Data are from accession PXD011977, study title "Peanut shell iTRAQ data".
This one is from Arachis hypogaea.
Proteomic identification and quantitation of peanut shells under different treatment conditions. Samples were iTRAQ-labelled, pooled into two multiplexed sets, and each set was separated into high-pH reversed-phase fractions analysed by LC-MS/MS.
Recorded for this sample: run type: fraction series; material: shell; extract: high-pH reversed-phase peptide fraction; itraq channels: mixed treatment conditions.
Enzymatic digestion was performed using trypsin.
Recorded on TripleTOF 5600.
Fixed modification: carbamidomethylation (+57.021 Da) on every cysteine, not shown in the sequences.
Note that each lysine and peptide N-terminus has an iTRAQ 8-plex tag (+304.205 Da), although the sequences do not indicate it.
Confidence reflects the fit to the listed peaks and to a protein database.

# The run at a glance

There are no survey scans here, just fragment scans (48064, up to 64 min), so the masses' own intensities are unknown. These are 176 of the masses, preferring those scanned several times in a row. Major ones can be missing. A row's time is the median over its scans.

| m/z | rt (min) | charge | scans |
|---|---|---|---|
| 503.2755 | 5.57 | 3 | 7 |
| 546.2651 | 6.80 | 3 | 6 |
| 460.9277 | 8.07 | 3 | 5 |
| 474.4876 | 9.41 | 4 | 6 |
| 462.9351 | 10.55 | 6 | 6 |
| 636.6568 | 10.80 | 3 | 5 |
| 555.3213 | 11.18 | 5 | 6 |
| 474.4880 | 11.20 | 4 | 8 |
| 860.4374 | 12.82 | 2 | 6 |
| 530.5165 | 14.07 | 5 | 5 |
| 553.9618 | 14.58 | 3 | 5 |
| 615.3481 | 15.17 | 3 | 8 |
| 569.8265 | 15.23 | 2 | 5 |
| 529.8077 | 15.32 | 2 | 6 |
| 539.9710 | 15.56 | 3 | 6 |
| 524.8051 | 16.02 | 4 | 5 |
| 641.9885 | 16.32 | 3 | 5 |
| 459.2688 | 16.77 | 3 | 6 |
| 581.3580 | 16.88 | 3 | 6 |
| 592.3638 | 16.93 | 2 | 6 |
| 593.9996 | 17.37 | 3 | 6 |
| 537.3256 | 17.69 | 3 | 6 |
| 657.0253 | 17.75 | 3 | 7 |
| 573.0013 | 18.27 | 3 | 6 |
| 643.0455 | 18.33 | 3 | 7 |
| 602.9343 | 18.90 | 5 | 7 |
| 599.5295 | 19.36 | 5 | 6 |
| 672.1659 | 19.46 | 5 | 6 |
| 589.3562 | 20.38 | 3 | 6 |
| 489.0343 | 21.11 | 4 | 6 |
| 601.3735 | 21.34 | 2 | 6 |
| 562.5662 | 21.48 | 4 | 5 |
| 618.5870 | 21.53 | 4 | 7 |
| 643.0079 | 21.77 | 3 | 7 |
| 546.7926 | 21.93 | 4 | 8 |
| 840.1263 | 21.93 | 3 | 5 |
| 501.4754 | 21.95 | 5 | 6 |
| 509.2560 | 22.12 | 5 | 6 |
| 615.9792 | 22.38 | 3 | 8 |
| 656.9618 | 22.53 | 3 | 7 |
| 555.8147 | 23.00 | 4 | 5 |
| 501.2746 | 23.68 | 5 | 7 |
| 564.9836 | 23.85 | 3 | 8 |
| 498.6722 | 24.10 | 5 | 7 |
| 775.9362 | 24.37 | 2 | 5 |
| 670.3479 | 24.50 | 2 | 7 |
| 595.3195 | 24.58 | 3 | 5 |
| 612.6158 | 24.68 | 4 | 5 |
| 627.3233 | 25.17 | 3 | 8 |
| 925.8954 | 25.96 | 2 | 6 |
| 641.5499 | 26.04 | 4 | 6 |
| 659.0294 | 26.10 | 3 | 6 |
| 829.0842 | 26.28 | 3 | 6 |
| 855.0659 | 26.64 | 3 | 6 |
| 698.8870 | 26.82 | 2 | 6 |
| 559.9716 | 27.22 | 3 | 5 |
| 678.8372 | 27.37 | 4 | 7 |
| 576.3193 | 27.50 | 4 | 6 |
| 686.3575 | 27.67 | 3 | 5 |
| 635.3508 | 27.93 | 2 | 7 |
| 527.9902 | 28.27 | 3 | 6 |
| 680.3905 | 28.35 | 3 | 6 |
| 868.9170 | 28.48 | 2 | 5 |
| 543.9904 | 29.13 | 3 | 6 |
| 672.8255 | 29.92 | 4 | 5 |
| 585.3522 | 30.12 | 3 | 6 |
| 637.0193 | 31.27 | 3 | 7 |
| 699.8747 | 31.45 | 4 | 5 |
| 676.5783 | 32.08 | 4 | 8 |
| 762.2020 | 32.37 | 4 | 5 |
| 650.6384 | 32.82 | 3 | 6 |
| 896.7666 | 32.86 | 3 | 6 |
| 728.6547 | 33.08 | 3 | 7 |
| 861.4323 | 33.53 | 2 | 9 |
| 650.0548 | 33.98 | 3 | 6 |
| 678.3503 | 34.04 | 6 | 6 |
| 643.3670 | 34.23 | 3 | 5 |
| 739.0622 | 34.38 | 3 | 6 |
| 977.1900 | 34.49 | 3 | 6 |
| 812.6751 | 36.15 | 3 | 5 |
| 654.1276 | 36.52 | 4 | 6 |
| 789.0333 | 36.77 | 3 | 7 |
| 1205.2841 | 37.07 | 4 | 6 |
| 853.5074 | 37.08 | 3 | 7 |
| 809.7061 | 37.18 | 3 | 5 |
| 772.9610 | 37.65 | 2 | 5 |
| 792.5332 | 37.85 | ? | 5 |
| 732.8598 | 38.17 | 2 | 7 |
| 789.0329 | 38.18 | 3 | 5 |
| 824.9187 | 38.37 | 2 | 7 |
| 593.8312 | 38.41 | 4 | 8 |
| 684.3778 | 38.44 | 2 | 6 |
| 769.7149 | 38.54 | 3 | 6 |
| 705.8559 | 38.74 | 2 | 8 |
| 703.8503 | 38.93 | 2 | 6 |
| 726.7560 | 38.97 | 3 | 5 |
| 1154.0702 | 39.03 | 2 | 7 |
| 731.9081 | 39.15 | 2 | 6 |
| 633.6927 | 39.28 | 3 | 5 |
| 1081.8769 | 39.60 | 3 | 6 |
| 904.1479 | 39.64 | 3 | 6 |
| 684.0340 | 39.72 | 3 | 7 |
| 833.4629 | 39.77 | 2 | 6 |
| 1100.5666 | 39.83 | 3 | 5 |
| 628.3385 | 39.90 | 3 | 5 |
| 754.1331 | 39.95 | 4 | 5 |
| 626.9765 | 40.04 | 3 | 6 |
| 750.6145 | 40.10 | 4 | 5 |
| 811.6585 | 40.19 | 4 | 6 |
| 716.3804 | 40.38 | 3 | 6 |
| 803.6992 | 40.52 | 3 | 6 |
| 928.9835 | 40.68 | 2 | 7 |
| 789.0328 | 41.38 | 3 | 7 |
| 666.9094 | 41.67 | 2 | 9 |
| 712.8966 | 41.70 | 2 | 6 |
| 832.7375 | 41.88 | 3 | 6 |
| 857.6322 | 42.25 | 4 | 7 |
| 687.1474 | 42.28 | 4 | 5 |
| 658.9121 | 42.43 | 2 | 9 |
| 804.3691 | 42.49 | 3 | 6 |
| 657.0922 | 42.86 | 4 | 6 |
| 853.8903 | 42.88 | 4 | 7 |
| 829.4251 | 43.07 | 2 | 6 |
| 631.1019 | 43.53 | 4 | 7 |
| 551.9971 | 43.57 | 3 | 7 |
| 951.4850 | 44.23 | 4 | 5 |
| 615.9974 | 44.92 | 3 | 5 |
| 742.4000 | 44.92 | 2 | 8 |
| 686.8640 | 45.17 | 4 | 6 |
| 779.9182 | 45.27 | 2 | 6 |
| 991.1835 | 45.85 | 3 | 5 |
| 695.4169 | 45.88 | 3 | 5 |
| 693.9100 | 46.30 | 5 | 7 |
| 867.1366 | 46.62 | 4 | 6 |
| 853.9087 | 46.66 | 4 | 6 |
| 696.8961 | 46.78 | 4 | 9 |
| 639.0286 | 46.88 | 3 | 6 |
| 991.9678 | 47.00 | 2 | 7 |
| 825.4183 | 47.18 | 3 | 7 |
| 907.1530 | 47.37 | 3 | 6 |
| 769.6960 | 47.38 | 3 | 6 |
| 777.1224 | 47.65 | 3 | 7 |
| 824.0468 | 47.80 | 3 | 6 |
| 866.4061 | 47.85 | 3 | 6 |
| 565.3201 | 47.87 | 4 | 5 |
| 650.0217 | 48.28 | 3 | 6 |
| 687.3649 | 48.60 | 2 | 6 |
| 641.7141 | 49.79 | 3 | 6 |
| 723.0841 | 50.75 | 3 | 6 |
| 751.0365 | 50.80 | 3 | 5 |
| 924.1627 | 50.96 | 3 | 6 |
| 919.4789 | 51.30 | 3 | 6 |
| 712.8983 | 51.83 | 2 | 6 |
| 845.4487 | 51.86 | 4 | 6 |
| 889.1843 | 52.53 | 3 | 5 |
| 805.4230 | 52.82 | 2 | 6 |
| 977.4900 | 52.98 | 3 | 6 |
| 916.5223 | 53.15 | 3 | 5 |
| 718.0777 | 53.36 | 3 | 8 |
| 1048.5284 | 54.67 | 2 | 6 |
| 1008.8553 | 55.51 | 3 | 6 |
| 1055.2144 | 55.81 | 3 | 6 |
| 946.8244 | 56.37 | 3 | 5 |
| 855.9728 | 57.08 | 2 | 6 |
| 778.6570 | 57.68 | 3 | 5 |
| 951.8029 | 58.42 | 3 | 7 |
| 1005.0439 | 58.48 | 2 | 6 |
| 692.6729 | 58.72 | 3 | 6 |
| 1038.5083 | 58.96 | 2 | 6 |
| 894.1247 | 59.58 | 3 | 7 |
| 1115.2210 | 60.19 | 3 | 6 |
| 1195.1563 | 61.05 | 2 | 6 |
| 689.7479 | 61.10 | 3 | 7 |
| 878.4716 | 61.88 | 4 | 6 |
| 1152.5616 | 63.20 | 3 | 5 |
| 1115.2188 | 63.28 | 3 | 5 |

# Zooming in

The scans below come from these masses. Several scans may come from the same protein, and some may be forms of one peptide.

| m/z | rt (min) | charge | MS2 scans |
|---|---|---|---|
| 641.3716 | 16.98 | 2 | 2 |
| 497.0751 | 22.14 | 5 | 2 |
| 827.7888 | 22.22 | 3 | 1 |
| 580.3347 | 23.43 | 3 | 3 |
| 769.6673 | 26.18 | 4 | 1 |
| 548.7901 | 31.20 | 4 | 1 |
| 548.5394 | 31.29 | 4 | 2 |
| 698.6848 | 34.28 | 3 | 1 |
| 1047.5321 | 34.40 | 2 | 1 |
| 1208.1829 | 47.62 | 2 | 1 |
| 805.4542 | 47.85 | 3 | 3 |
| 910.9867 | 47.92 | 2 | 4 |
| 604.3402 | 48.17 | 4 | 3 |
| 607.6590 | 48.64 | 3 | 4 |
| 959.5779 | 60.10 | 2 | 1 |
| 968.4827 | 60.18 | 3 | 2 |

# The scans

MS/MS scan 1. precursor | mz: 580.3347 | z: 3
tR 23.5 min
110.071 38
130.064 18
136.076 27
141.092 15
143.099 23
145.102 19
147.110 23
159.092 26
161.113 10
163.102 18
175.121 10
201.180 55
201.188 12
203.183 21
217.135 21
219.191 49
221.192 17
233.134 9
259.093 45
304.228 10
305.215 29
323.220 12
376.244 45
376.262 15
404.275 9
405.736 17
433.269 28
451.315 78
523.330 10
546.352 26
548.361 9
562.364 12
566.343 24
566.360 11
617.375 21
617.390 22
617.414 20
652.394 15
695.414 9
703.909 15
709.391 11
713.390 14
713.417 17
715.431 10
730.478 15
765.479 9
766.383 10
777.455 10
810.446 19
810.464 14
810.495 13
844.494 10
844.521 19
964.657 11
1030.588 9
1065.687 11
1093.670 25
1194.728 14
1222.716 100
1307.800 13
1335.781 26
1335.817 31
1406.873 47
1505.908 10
Matches:
1) QLAINWEEK 0.99
Fragment annotation: {"imm(W)": 159.092, "b1": 433.269, "y1": 451.315, "b2": 546.352, "b3": 617.390, "y3": 709.391, "b4": 730.478, "b5": 844.521, "b6": 1030.588}

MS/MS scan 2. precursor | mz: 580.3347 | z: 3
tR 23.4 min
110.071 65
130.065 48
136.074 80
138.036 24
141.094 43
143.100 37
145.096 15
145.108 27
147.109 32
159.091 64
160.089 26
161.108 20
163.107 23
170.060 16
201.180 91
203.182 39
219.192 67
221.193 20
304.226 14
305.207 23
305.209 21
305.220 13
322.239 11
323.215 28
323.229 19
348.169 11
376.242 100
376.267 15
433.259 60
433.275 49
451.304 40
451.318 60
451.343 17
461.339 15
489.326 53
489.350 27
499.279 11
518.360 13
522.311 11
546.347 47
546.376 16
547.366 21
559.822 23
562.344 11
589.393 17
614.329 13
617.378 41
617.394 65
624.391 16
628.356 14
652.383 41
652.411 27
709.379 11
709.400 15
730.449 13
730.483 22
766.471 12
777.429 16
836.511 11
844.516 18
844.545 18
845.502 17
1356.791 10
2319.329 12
The same precursor as scan 1 and at about the same time. Shared peaks include that scan's b1, b2, b3, b4, b5, y1 and y3.
Matches:
1) QLAINWEEK 0.99
Fragment annotation: {"imm(W)": 159.091, "b1": 433.275, "y1": 451.318, "a2": 518.360, "b2": 546.347, "y2-H2O": 562.344, "a3": 589.393, "b3": 617.394, "y3": 709.400, "b4": 730.483, "b5": 844.516}

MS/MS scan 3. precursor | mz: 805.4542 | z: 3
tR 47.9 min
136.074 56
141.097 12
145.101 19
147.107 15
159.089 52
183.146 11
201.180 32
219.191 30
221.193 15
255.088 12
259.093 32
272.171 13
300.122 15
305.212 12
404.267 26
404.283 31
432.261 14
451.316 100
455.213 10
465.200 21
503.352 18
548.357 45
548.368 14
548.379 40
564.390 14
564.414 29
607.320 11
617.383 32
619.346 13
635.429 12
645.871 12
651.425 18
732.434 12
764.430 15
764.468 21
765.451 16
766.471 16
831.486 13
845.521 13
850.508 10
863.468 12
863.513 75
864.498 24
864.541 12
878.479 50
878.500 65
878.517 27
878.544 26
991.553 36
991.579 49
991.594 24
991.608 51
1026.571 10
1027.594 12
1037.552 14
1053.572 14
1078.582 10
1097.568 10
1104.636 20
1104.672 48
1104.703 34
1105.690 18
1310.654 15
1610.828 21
Matches:
1) VVNFNIIWSSSPDSLK 0.99
Fragment annotation: {"int. SPD": 300.122, "tag ion": 305.212, "b1": 404.283, "y5(2+)": 432.261, "y1": 451.316, "b2": 503.352, "b3": 617.383, "y3": 651.425, "b4": 764.468, "y4": 766.471, "a5": 850.508, "y5": 863.513, "b5": 878.500, "b6": 991.594, "b7": 1104.672}

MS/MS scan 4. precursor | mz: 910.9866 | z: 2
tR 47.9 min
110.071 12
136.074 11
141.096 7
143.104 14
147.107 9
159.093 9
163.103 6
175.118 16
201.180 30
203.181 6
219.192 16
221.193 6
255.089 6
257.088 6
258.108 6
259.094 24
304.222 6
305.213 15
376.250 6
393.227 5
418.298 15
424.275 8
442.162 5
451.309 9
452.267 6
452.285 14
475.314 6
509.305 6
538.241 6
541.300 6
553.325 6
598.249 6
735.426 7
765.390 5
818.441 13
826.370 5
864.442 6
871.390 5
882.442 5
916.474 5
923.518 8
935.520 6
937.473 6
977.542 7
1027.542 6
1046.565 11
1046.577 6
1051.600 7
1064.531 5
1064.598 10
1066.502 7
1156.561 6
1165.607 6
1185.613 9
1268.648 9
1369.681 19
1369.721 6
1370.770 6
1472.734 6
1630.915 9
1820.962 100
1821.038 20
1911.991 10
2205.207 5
Matches:
1) FTLEQQMVFFAR 0.90
Fragment annotation: {"y1": 175.118, "tag ion": 305.213, "y3": 393.227, "b1": 452.285, "b2": 553.325, "b5": 923.518, "b7-NH3": 1165.607, "y10": 1268.648, "y11": 1369.681, "p": 1820.962}

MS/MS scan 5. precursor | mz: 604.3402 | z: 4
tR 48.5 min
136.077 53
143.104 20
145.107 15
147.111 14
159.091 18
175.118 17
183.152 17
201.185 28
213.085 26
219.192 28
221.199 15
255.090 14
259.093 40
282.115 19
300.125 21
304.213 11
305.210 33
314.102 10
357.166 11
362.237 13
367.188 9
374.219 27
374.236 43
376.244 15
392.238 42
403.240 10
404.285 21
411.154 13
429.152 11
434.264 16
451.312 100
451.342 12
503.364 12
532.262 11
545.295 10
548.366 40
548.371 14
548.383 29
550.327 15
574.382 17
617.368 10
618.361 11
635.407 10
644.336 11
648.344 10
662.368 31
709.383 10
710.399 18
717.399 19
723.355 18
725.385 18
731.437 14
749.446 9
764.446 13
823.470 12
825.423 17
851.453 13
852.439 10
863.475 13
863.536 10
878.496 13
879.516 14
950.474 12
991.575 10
The same neutral mass as scan 3, at another charge. The peaks in common include scan 3's b1, b5, b6 and y1.
Matches:
1) VVNFNIIWSSSPDSLK 0.90
Fragment annotation: {"imm(W)": 159.091, "tag ion": 305.210, "b1": 404.285, "y1": 451.312, "b4": 764.446, "b5": 878.496, "b6": 991.575}

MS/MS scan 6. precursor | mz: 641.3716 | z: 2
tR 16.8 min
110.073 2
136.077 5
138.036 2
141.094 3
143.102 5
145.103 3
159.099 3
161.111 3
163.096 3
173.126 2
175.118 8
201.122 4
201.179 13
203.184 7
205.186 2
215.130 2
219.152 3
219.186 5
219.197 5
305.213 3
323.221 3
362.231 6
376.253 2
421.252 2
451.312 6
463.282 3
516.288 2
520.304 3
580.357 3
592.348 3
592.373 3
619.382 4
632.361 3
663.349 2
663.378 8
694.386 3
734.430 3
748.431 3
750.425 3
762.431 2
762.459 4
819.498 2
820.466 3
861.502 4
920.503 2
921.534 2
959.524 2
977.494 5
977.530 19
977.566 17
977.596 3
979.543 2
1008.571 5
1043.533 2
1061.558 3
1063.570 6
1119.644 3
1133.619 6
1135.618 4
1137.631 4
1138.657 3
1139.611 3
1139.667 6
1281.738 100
Matches:
1) GTAEVVFVR 0.90
Fragment annotation: {"y1": 175.118, "tag ion": 305.213, "b1": 362.231, "y3": 421.252, "b2": 463.282, "y5": 619.382, "p-H2O(2+)": 632.361, "b4": 663.349, "a5": 734.430, "y6": 748.431, "b5": 762.431, "b6": 861.502, "y8": 920.503, "b7": 1008.571, "p": 1281.738}

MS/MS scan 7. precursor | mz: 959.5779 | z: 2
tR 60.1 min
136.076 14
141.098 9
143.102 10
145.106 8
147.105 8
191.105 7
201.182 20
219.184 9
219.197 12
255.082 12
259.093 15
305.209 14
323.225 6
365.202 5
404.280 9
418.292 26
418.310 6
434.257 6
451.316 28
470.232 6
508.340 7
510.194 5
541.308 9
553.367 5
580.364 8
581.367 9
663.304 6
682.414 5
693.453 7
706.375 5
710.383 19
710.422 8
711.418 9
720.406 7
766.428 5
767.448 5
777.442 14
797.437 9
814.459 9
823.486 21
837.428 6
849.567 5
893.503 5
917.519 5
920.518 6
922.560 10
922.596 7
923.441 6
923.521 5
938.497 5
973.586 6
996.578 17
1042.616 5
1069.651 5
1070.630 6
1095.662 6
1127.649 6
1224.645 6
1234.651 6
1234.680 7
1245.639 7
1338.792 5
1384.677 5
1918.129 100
Matches:
1) LYEIVFGVLEK 0.99
Fragment annotation: {"imm(Y)": 136.076, "b1": 418.292, "y1": 451.316, "a2": 553.367, "y2": 580.364, "b2": 581.367, "a3": 682.414, "y3": 693.453, "b4": 823.486, "b5": 922.560, "y7": 1095.662, "b9": 1338.792}

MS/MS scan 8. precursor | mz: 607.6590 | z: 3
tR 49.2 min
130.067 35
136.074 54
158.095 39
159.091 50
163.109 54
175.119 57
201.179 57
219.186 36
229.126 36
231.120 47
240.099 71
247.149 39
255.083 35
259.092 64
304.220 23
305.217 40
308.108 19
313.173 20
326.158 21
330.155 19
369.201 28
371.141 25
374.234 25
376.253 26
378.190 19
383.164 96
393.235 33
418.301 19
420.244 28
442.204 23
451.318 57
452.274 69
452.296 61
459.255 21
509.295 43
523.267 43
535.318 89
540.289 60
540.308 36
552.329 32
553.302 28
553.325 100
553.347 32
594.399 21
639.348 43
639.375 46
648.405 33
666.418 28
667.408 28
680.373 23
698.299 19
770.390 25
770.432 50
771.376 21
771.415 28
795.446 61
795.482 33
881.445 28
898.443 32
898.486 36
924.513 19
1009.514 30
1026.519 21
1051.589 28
The same neutral mass as scan 4, in a different charge state. The peaks in common include scan 4's b1, b2 and y1.
Matches:
1) FTLEQQMVFFAR 0.99
Fragment annotation: {"y1-NH3": 158.095, "y1": 175.119, "y2-NH3": 229.126, "b1": 452.274, "y4-NH3": 523.267, "b2-H2O": 535.318, "y4": 540.289, "b2": 553.325, "y5": 639.348, "b3-H2O": 648.405, "b3": 666.418, "y6": 770.390, "b4": 795.446, "y7-NH3": 881.445, "y7": 898.443, "y8": 1026.519, "b6": 1051.589}

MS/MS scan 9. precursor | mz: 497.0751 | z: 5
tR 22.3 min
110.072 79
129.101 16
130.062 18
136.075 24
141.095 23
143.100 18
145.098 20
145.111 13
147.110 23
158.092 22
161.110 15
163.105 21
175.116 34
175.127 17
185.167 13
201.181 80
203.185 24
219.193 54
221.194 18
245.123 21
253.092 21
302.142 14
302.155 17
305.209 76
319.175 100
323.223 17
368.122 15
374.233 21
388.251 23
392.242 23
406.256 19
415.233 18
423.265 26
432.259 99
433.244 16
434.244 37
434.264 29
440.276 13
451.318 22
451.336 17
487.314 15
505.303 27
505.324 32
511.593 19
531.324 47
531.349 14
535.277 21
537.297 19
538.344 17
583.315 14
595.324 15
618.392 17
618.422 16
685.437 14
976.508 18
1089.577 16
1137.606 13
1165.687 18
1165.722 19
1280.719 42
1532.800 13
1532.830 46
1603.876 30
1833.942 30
Matches:
1) EALKDDHDAFTVVIGSR 0.99
Fragment annotation: {"imm(H)": 110.072, "y1-NH3": 158.092, "y1": 175.116, "y2-NH3": 245.123, "y3-NH3": 302.142, "y3": 319.175, "int. DDH": 368.122, "a1": 406.256, "y4-NH3": 415.233, "y4": 432.259, "b1": 434.264, "y5": 531.324, "b5": 1165.687, "b6": 1280.719, "b8": 1532.830, "b9": 1603.876, "b11-H2O": 1833.942}

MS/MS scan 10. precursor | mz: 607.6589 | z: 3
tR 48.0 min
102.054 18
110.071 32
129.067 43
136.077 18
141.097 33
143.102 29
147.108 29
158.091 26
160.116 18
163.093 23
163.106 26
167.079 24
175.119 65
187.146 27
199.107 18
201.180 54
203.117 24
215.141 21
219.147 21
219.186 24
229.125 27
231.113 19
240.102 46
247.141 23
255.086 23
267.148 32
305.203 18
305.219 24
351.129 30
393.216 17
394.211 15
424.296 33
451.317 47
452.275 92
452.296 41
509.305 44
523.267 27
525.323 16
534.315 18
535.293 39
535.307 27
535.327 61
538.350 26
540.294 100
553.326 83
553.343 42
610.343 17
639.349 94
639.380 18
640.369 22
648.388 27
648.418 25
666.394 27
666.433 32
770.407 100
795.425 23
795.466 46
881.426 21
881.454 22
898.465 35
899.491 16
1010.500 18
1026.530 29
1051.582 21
The same precursor as scan 8. Shared peaks include scan 8's b1, b2, b6, y1, y4, y5, y6 and y8.
Matches:
1) FTLEQQMVFFAR 0.99
Fragment annotation: {"y1-NH3": 158.091, "y1": 175.119, "y2-NH3": 229.125, "int. VFF": 394.211, "b1": 452.275, "y4-NH3": 523.267, "b2-H2O": 535.327, "y4": 540.294, "b2": 553.326, "y5": 639.349, "y6": 770.407, "b4": 795.466, "y7-NH3": 881.426, "y7": 898.465, "y8": 1026.530, "b6": 1051.582}

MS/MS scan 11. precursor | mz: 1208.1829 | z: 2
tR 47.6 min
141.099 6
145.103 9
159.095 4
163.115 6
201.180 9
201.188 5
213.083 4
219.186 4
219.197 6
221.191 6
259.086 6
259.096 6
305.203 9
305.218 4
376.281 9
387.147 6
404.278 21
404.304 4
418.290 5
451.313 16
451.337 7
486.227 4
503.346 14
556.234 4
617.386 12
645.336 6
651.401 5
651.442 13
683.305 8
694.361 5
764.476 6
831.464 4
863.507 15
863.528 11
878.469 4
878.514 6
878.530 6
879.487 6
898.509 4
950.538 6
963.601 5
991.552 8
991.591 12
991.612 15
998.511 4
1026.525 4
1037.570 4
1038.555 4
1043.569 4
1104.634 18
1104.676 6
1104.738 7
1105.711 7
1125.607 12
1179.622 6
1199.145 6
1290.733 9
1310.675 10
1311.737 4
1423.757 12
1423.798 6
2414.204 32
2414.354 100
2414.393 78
Matches:
1) VVNFNIIWSSSPDSLK at M+1 0.99
Fragment annotation: {"a1": 376.281, "int. SSPD": 387.147, "b1": 404.278, "y1": 451.313, "b2": 503.346, "b3": 617.386, "y3": 651.442, "y5": 863.507, "b5": 878.514, "y6": 950.538, "b6": 991.591, "y7": 1037.570, "b7": 1104.676, "p-NH3(2+)": 1199.145, "b8": 1290.733, "y9": 1310.675, "y10": 1423.757}

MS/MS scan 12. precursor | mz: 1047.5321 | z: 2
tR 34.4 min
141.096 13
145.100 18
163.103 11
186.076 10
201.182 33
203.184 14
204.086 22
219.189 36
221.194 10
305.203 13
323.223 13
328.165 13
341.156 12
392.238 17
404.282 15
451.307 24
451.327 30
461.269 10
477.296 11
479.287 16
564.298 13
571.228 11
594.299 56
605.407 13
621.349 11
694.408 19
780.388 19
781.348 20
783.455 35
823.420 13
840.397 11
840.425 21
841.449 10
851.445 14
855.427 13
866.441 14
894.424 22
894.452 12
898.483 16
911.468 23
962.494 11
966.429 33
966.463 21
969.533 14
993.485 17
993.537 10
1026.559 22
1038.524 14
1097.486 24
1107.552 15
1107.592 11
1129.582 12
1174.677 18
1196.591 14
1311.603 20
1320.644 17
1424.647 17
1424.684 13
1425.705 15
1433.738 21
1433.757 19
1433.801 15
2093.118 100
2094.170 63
Matches:
1) SSDWADMVDGFQK 0.90
Fragment annotation: {"b1": 392.238, "y1": 451.327, "b2-H2O": 461.269, "b3": 594.299, "b4": 780.388, "y4": 783.455, "y5": 898.483, "b6": 966.463, "p-H2O(2+)": 1038.524, "b7": 1097.486, "b9": 1311.603}

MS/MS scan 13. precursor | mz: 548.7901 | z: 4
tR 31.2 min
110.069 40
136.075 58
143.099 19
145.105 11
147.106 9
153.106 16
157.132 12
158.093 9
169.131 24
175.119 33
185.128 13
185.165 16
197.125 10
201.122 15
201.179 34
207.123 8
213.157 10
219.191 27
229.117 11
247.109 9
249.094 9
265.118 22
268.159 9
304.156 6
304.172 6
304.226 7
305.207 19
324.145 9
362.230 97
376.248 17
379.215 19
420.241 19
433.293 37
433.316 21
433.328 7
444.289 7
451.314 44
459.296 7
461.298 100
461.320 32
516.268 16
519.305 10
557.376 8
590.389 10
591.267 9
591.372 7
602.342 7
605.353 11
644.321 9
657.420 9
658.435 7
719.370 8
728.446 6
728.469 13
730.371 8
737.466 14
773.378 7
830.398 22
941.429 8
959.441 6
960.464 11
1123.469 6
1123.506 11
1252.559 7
Matches:
1) GVPVALVEYEGEQHGFR at M+1 0.99
Fragment annotation: {"imm(H)": 110.069, "imm(Y)": 136.075, "int. AL-CO": 157.132, "y1-NH3": 158.093, "y1": 175.119, "int. AL": 185.128, "int. VE-CO": 201.122, "int. VE": 229.117, "b1": 362.230, "y3": 379.215, "a2": 433.316, "b2": 461.298, "y4": 516.268, "y5": 644.321, "b4": 657.420, "b5": 728.469, "y6": 773.378, "y7": 830.398, "y8-H2O": 941.429, "y8": 959.441}

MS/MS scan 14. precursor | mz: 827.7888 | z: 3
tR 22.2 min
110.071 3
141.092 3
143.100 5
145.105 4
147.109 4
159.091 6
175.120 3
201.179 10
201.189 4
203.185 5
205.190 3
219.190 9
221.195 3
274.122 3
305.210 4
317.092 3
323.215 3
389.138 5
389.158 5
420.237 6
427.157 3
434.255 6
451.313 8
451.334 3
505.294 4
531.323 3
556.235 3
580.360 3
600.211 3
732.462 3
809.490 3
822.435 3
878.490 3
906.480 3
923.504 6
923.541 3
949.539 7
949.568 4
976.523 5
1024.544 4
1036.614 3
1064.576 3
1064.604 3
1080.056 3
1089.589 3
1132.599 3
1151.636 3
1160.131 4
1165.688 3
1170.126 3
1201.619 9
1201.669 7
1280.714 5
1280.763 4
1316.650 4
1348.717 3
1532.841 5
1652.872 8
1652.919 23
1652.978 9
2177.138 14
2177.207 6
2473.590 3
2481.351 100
Same neutral mass as scan 9, at another charge and at about the same time. Shared peaks include that scan's b1, b5, b6, b8, y1 and y5.
Matches:
1) EALKDDHDAFTVVIGSR 0.99
Fragment annotation: {"imm(H)": 110.071, "y1": 175.120, "tag ion": 305.210, "b1": 434.255, "b2": 505.294, "y5": 531.323, "y8": 878.490, "y14-H2O(2+)": 923.504, "y9": 949.539, "y16(2+)": 1024.544, "y10": 1064.576, "b5": 1165.688, "y11": 1201.619, "b6": 1280.714, "y12": 1316.650, "b8": 1532.841, "p": 2481.351}

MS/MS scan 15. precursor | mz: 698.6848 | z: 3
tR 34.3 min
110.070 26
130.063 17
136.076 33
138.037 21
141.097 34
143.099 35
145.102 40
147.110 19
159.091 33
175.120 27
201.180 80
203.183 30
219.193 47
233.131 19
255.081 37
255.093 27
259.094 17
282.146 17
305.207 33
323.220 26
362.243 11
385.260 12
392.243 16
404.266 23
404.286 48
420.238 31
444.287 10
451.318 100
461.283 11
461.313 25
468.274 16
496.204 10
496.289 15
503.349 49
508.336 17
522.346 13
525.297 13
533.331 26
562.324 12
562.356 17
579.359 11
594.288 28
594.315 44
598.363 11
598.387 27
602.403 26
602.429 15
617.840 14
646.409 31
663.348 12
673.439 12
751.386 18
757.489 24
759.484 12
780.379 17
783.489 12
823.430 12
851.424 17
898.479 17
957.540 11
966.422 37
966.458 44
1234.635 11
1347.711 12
The same neutral mass as scan 12, at another charge and at about the same time. Recurring here: that scan's b1, b4, b6, y1 and y5.
Matches:
1) SSDWADMVDGFQK 0.99
Fragment annotation: {"imm(W)": 159.091, "b1": 392.243, "y1": 451.318, "y2-NH3": 562.356, "b3": 594.315, "b4": 780.379, "a5": 823.430, "b5": 851.424, "y5": 898.479, "b6": 966.458}

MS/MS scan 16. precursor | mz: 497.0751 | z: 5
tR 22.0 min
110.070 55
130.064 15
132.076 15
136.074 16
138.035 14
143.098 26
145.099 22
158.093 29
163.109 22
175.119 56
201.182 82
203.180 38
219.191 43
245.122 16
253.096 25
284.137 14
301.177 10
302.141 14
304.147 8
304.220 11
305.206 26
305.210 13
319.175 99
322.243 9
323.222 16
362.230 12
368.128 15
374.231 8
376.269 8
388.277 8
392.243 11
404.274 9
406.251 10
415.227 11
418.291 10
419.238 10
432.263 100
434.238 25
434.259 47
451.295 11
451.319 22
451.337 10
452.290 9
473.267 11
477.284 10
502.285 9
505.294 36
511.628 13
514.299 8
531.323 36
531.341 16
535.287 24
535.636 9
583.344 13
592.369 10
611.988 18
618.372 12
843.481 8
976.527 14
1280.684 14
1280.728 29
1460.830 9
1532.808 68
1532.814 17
Same precursor as scan 9 and at about the same time. Recurring here: scan 9's b1, b6, b8, y1, y3, y4 and y5.
Matches:
1) EALKDDHDAFTVVIGSR 0.99
Fragment annotation: {"imm(H)": 110.070, "y1-NH3": 158.093, "y1": 175.119, "y2-NH3": 245.122, "y3-NH3": 302.141, "tag ion": 305.210, "y3": 319.175, "y4-NH3": 415.227, "y4": 432.263, "b1": 434.259, "b7(3+)": 473.267, "b2": 505.294, "y5-NH3": 514.299, "y5": 531.323, "b9(3+)": 535.287, "b5(2+)": 583.344, "b3": 618.372, "b6": 1280.728, "b8": 1532.814}

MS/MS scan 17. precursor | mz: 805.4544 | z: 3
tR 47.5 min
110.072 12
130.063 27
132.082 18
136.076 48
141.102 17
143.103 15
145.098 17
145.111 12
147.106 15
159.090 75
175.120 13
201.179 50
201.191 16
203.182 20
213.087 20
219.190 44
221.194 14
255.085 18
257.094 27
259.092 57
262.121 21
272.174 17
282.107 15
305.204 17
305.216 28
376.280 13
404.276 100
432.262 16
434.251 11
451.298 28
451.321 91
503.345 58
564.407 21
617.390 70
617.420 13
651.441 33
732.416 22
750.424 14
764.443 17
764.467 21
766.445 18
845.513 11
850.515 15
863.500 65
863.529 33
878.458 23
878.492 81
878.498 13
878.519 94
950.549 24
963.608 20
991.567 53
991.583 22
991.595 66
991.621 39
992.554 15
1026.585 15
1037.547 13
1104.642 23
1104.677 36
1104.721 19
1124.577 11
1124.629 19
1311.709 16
Same precursor as scan 3 and at about the same time. Shared peaks include scan 3's b4, b5, b6, b7, y1, y3, y5 and y5(2+).
Matches:
1) VVNFNIIWSSSPDSLK 0.99
Fragment annotation: {"imm(W)": 159.090, "tag ion": 305.216, "a1": 376.280, "b1": 404.276, "y5(2+)": 432.262, "y1": 451.321, "b2": 503.345, "y2": 564.407, "b3": 617.390, "y3": 651.441, "b4": 764.467, "y5-H2O": 845.513, "a5": 850.515, "y5": 863.500, "b5": 878.498, "y6": 950.549, "b6": 991.583, "b7": 1104.677, "y8": 1124.629}

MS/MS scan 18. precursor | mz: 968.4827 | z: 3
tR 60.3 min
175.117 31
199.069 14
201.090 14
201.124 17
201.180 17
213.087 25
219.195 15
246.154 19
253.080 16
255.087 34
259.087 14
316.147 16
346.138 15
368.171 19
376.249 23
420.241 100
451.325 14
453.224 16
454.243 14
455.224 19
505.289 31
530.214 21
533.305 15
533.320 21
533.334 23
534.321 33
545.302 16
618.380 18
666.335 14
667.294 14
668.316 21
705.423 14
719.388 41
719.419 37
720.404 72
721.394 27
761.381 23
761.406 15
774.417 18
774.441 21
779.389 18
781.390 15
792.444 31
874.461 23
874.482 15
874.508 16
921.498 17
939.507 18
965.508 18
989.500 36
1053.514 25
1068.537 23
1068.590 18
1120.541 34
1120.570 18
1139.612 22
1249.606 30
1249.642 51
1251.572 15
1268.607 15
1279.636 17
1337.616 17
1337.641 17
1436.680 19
Matches:
1) AELSSFEAESLSDLMDLSEVAEAR 0.90
Fragment annotation: {"y1": 175.117, "y2": 246.154, "int. LSD": 316.147, "b1": 376.249, "b2": 505.289, "y5": 545.302, "b3": 618.380, "y7": 761.381, "b5-H2O": 774.441, "b5": 792.444, "y8": 874.461, "b6-H2O": 921.498, "b6": 939.507, "y9": 989.500, "b7": 1068.537, "y10": 1120.541, "b9": 1268.607, "b10-H2O": 1337.641}

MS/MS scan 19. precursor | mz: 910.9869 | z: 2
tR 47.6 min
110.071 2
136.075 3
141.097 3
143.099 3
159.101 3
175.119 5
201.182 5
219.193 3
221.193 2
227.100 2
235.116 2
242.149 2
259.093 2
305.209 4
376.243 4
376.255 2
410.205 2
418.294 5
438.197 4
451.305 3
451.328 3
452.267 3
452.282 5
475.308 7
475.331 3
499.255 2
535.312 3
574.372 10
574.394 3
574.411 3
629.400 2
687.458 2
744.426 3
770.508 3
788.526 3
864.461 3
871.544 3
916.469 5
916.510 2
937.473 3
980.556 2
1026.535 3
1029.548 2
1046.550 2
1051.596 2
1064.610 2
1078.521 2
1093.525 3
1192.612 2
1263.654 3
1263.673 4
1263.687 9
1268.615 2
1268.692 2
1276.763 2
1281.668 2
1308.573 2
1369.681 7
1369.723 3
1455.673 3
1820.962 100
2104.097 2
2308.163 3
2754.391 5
Same precursor as scan 4 and at about the same time. Recurring here: scan 4's b1, y1 and y11.
Matches:
1) FTLEQQMVFFAR 0.90
Fragment annotation: {"y1": 175.119, "b1": 452.282, "b2-H2O": 535.312, "y8": 1026.535, "b8-H2O": 1263.673, "b8": 1281.668, "y11": 1369.681, "p": 1820.962}

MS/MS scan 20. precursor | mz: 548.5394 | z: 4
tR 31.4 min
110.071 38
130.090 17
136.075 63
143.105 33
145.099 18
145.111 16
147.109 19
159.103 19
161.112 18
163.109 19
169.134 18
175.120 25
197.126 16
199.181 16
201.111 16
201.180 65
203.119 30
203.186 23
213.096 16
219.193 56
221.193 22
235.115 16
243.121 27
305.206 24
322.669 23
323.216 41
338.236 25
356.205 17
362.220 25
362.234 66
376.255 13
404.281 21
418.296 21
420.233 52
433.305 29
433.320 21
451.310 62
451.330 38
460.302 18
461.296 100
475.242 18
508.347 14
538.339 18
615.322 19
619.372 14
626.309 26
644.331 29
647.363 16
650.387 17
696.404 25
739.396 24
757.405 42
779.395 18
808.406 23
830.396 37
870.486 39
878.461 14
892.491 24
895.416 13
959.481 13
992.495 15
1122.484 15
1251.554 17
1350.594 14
Matches:
1) GVPVALVEYEGEQHGFR 0.99
Fragment annotation: {"imm(H)": 110.071, "imm(Y)": 136.075, "y1": 175.120, "y5(2+)": 322.669, "b1": 362.234, "a2": 433.305, "b2": 461.296, "y5": 644.331, "y14-H2O(2+)": 808.406, "y7": 830.396, "y9": 1122.484, "y10": 1251.554, "y11": 1350.594}

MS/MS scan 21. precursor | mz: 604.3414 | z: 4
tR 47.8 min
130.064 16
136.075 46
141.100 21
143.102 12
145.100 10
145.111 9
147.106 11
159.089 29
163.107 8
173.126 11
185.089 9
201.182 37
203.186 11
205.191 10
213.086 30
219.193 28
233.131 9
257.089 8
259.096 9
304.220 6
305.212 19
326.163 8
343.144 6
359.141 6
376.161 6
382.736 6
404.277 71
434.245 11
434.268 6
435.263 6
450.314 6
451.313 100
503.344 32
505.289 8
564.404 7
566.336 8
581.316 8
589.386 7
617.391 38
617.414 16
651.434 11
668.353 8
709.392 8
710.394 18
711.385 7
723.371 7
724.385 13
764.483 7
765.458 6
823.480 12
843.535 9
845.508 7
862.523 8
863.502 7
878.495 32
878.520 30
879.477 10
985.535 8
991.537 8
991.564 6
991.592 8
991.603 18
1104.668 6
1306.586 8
Same neutral mass as scan 3, at another charge and at about the same time. Shared peaks include scan 3's b2, b3, b5, b6, b7, y1, y3 and y5.
Matches:
1) VVNFNIIWSSSPDSLK 0.99
Fragment annotation: {"imm(W)": 159.089, "tag ion": 305.212, "int. NFN": 376.161, "b1": 404.277, "y1": 451.313, "b2": 503.344, "y2": 564.404, "a3": 589.386, "b3": 617.391, "y3": 651.434, "y5-H2O": 845.508, "y5": 863.502, "b5": 878.495, "b6": 991.592, "b7": 1104.668}

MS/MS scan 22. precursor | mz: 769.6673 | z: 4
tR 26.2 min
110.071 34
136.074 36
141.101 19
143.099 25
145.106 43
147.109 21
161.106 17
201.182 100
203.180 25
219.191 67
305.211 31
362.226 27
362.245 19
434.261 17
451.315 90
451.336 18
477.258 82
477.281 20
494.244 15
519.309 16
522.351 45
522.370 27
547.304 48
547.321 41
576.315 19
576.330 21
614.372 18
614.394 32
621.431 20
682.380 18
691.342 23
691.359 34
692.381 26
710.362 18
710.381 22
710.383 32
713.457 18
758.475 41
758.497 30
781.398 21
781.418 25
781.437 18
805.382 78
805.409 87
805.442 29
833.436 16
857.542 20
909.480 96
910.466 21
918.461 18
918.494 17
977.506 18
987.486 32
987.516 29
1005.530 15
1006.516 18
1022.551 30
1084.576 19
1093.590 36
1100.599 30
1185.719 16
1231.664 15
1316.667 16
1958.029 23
Matches:
1) GDVN[+0.9840]NISIGSGTNIQDNTLVHVAK 0.90
2) GDVNN[+0.9840]ISIGSGTNIQDNTLVHVAK 0.05
The fragments leave the site open.
Fragment annotation, taking the likeliest candidate: {"imm(H)": 110.071, "tag ion": 305.211, "y9(3+)": 434.261, "y1": 451.315, "b2": 477.258, "y2": 522.351, "b3": 576.330, "y3": 621.431, "b4": 691.359, "y4": 758.475, "b5": 805.409, "y5": 857.542, "b6": 918.494, "b7-H2O": 987.516, "b7": 1005.530, "b8-H2O": 1100.599, "y8": 1185.719, "y16": 1958.029}

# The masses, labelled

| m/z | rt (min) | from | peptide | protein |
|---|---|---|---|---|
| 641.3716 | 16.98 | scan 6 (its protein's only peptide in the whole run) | GTAEVVFVR | RRM domain-containing protein (A0A445DA99) (rests on one peptide) |
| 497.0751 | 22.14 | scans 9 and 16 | EALKDDHDAFTVVIGSR | ABC transporter domain-containing protein (A0A445AU38) |
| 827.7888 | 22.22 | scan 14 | EALKDDHDAFTVVIGSR | ABC transporter domain-containing protein (A0A445AU38) |
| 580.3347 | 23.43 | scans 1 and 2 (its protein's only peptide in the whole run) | QLAINWEEK | Protein kinase domain-containing protein (A0A444Z1Q0) (rests on one peptide) |
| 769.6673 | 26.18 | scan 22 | GDVN[+0.9840]NISIGSGTNIQDNTLVHVAK (site uncertain) | Uncharacterized protein (A0A444WRN4) |
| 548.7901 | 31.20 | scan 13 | GVPVALVEYEGEQHGFR at M+1 | Peptidase S9 prolyl oligopeptidase catalytic domain-containing protein (A0A445APC2) |
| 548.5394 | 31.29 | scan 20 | GVPVALVEYEGEQHGFR | Peptidase S9 prolyl oligopeptidase catalytic domain-containing protein (A0A445APC2) |
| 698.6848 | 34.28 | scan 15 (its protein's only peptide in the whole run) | SSDWADMVDGFQK | Uncharacterized protein (A0A445AN76) (rests on one peptide) |
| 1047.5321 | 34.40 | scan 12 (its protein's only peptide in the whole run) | SSDWADMVDGFQK | Uncharacterized protein (A0A445AN76) (rests on one peptide) |
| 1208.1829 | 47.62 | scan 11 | VVNFNIIWSSSPDSLK at M+1 | Peptidase S9 prolyl oligopeptidase catalytic domain-containing protein (A0A445APC2) |
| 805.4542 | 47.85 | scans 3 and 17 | VVNFNIIWSSSPDSLK | Peptidase S9 prolyl oligopeptidase catalytic domain-containing protein (A0A445APC2) |
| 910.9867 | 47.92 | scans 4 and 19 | FTLEQQMVFFAR | Peptidase S9 prolyl oligopeptidase catalytic domain-containing protein (A0A445APC2) |
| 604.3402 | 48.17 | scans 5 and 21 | VVNFNIIWSSSPDSLK | Peptidase S9 prolyl oligopeptidase catalytic domain-containing protein (A0A445APC2) |
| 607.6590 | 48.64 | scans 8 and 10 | FTLEQQMVFFAR | Peptidase S9 prolyl oligopeptidase catalytic domain-containing protein (A0A445APC2) |
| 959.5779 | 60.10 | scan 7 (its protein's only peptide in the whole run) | LYEIVFGVLEK | SH3 domain-containing protein (A0A444ZZW2) (rests on one peptide) |
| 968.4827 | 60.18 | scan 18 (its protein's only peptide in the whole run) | AELSSFEAESLSDLMDLSEVAEAR | Retrotransposon gag domain-containing protein (A0A445DMI9) (rests on one peptide) |

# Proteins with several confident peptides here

- Scans 3, 4, 5, 8, 10, 11, 13, 17, 19, 20 and 21: 3 peptides of Peptidase S9 prolyl oligopeptidase catalytic domain-containing protein (Ahy_B01g052354, A0A445APC2). These scans cover residues 447-462, 715-731 and 738-749 of its 770 residues.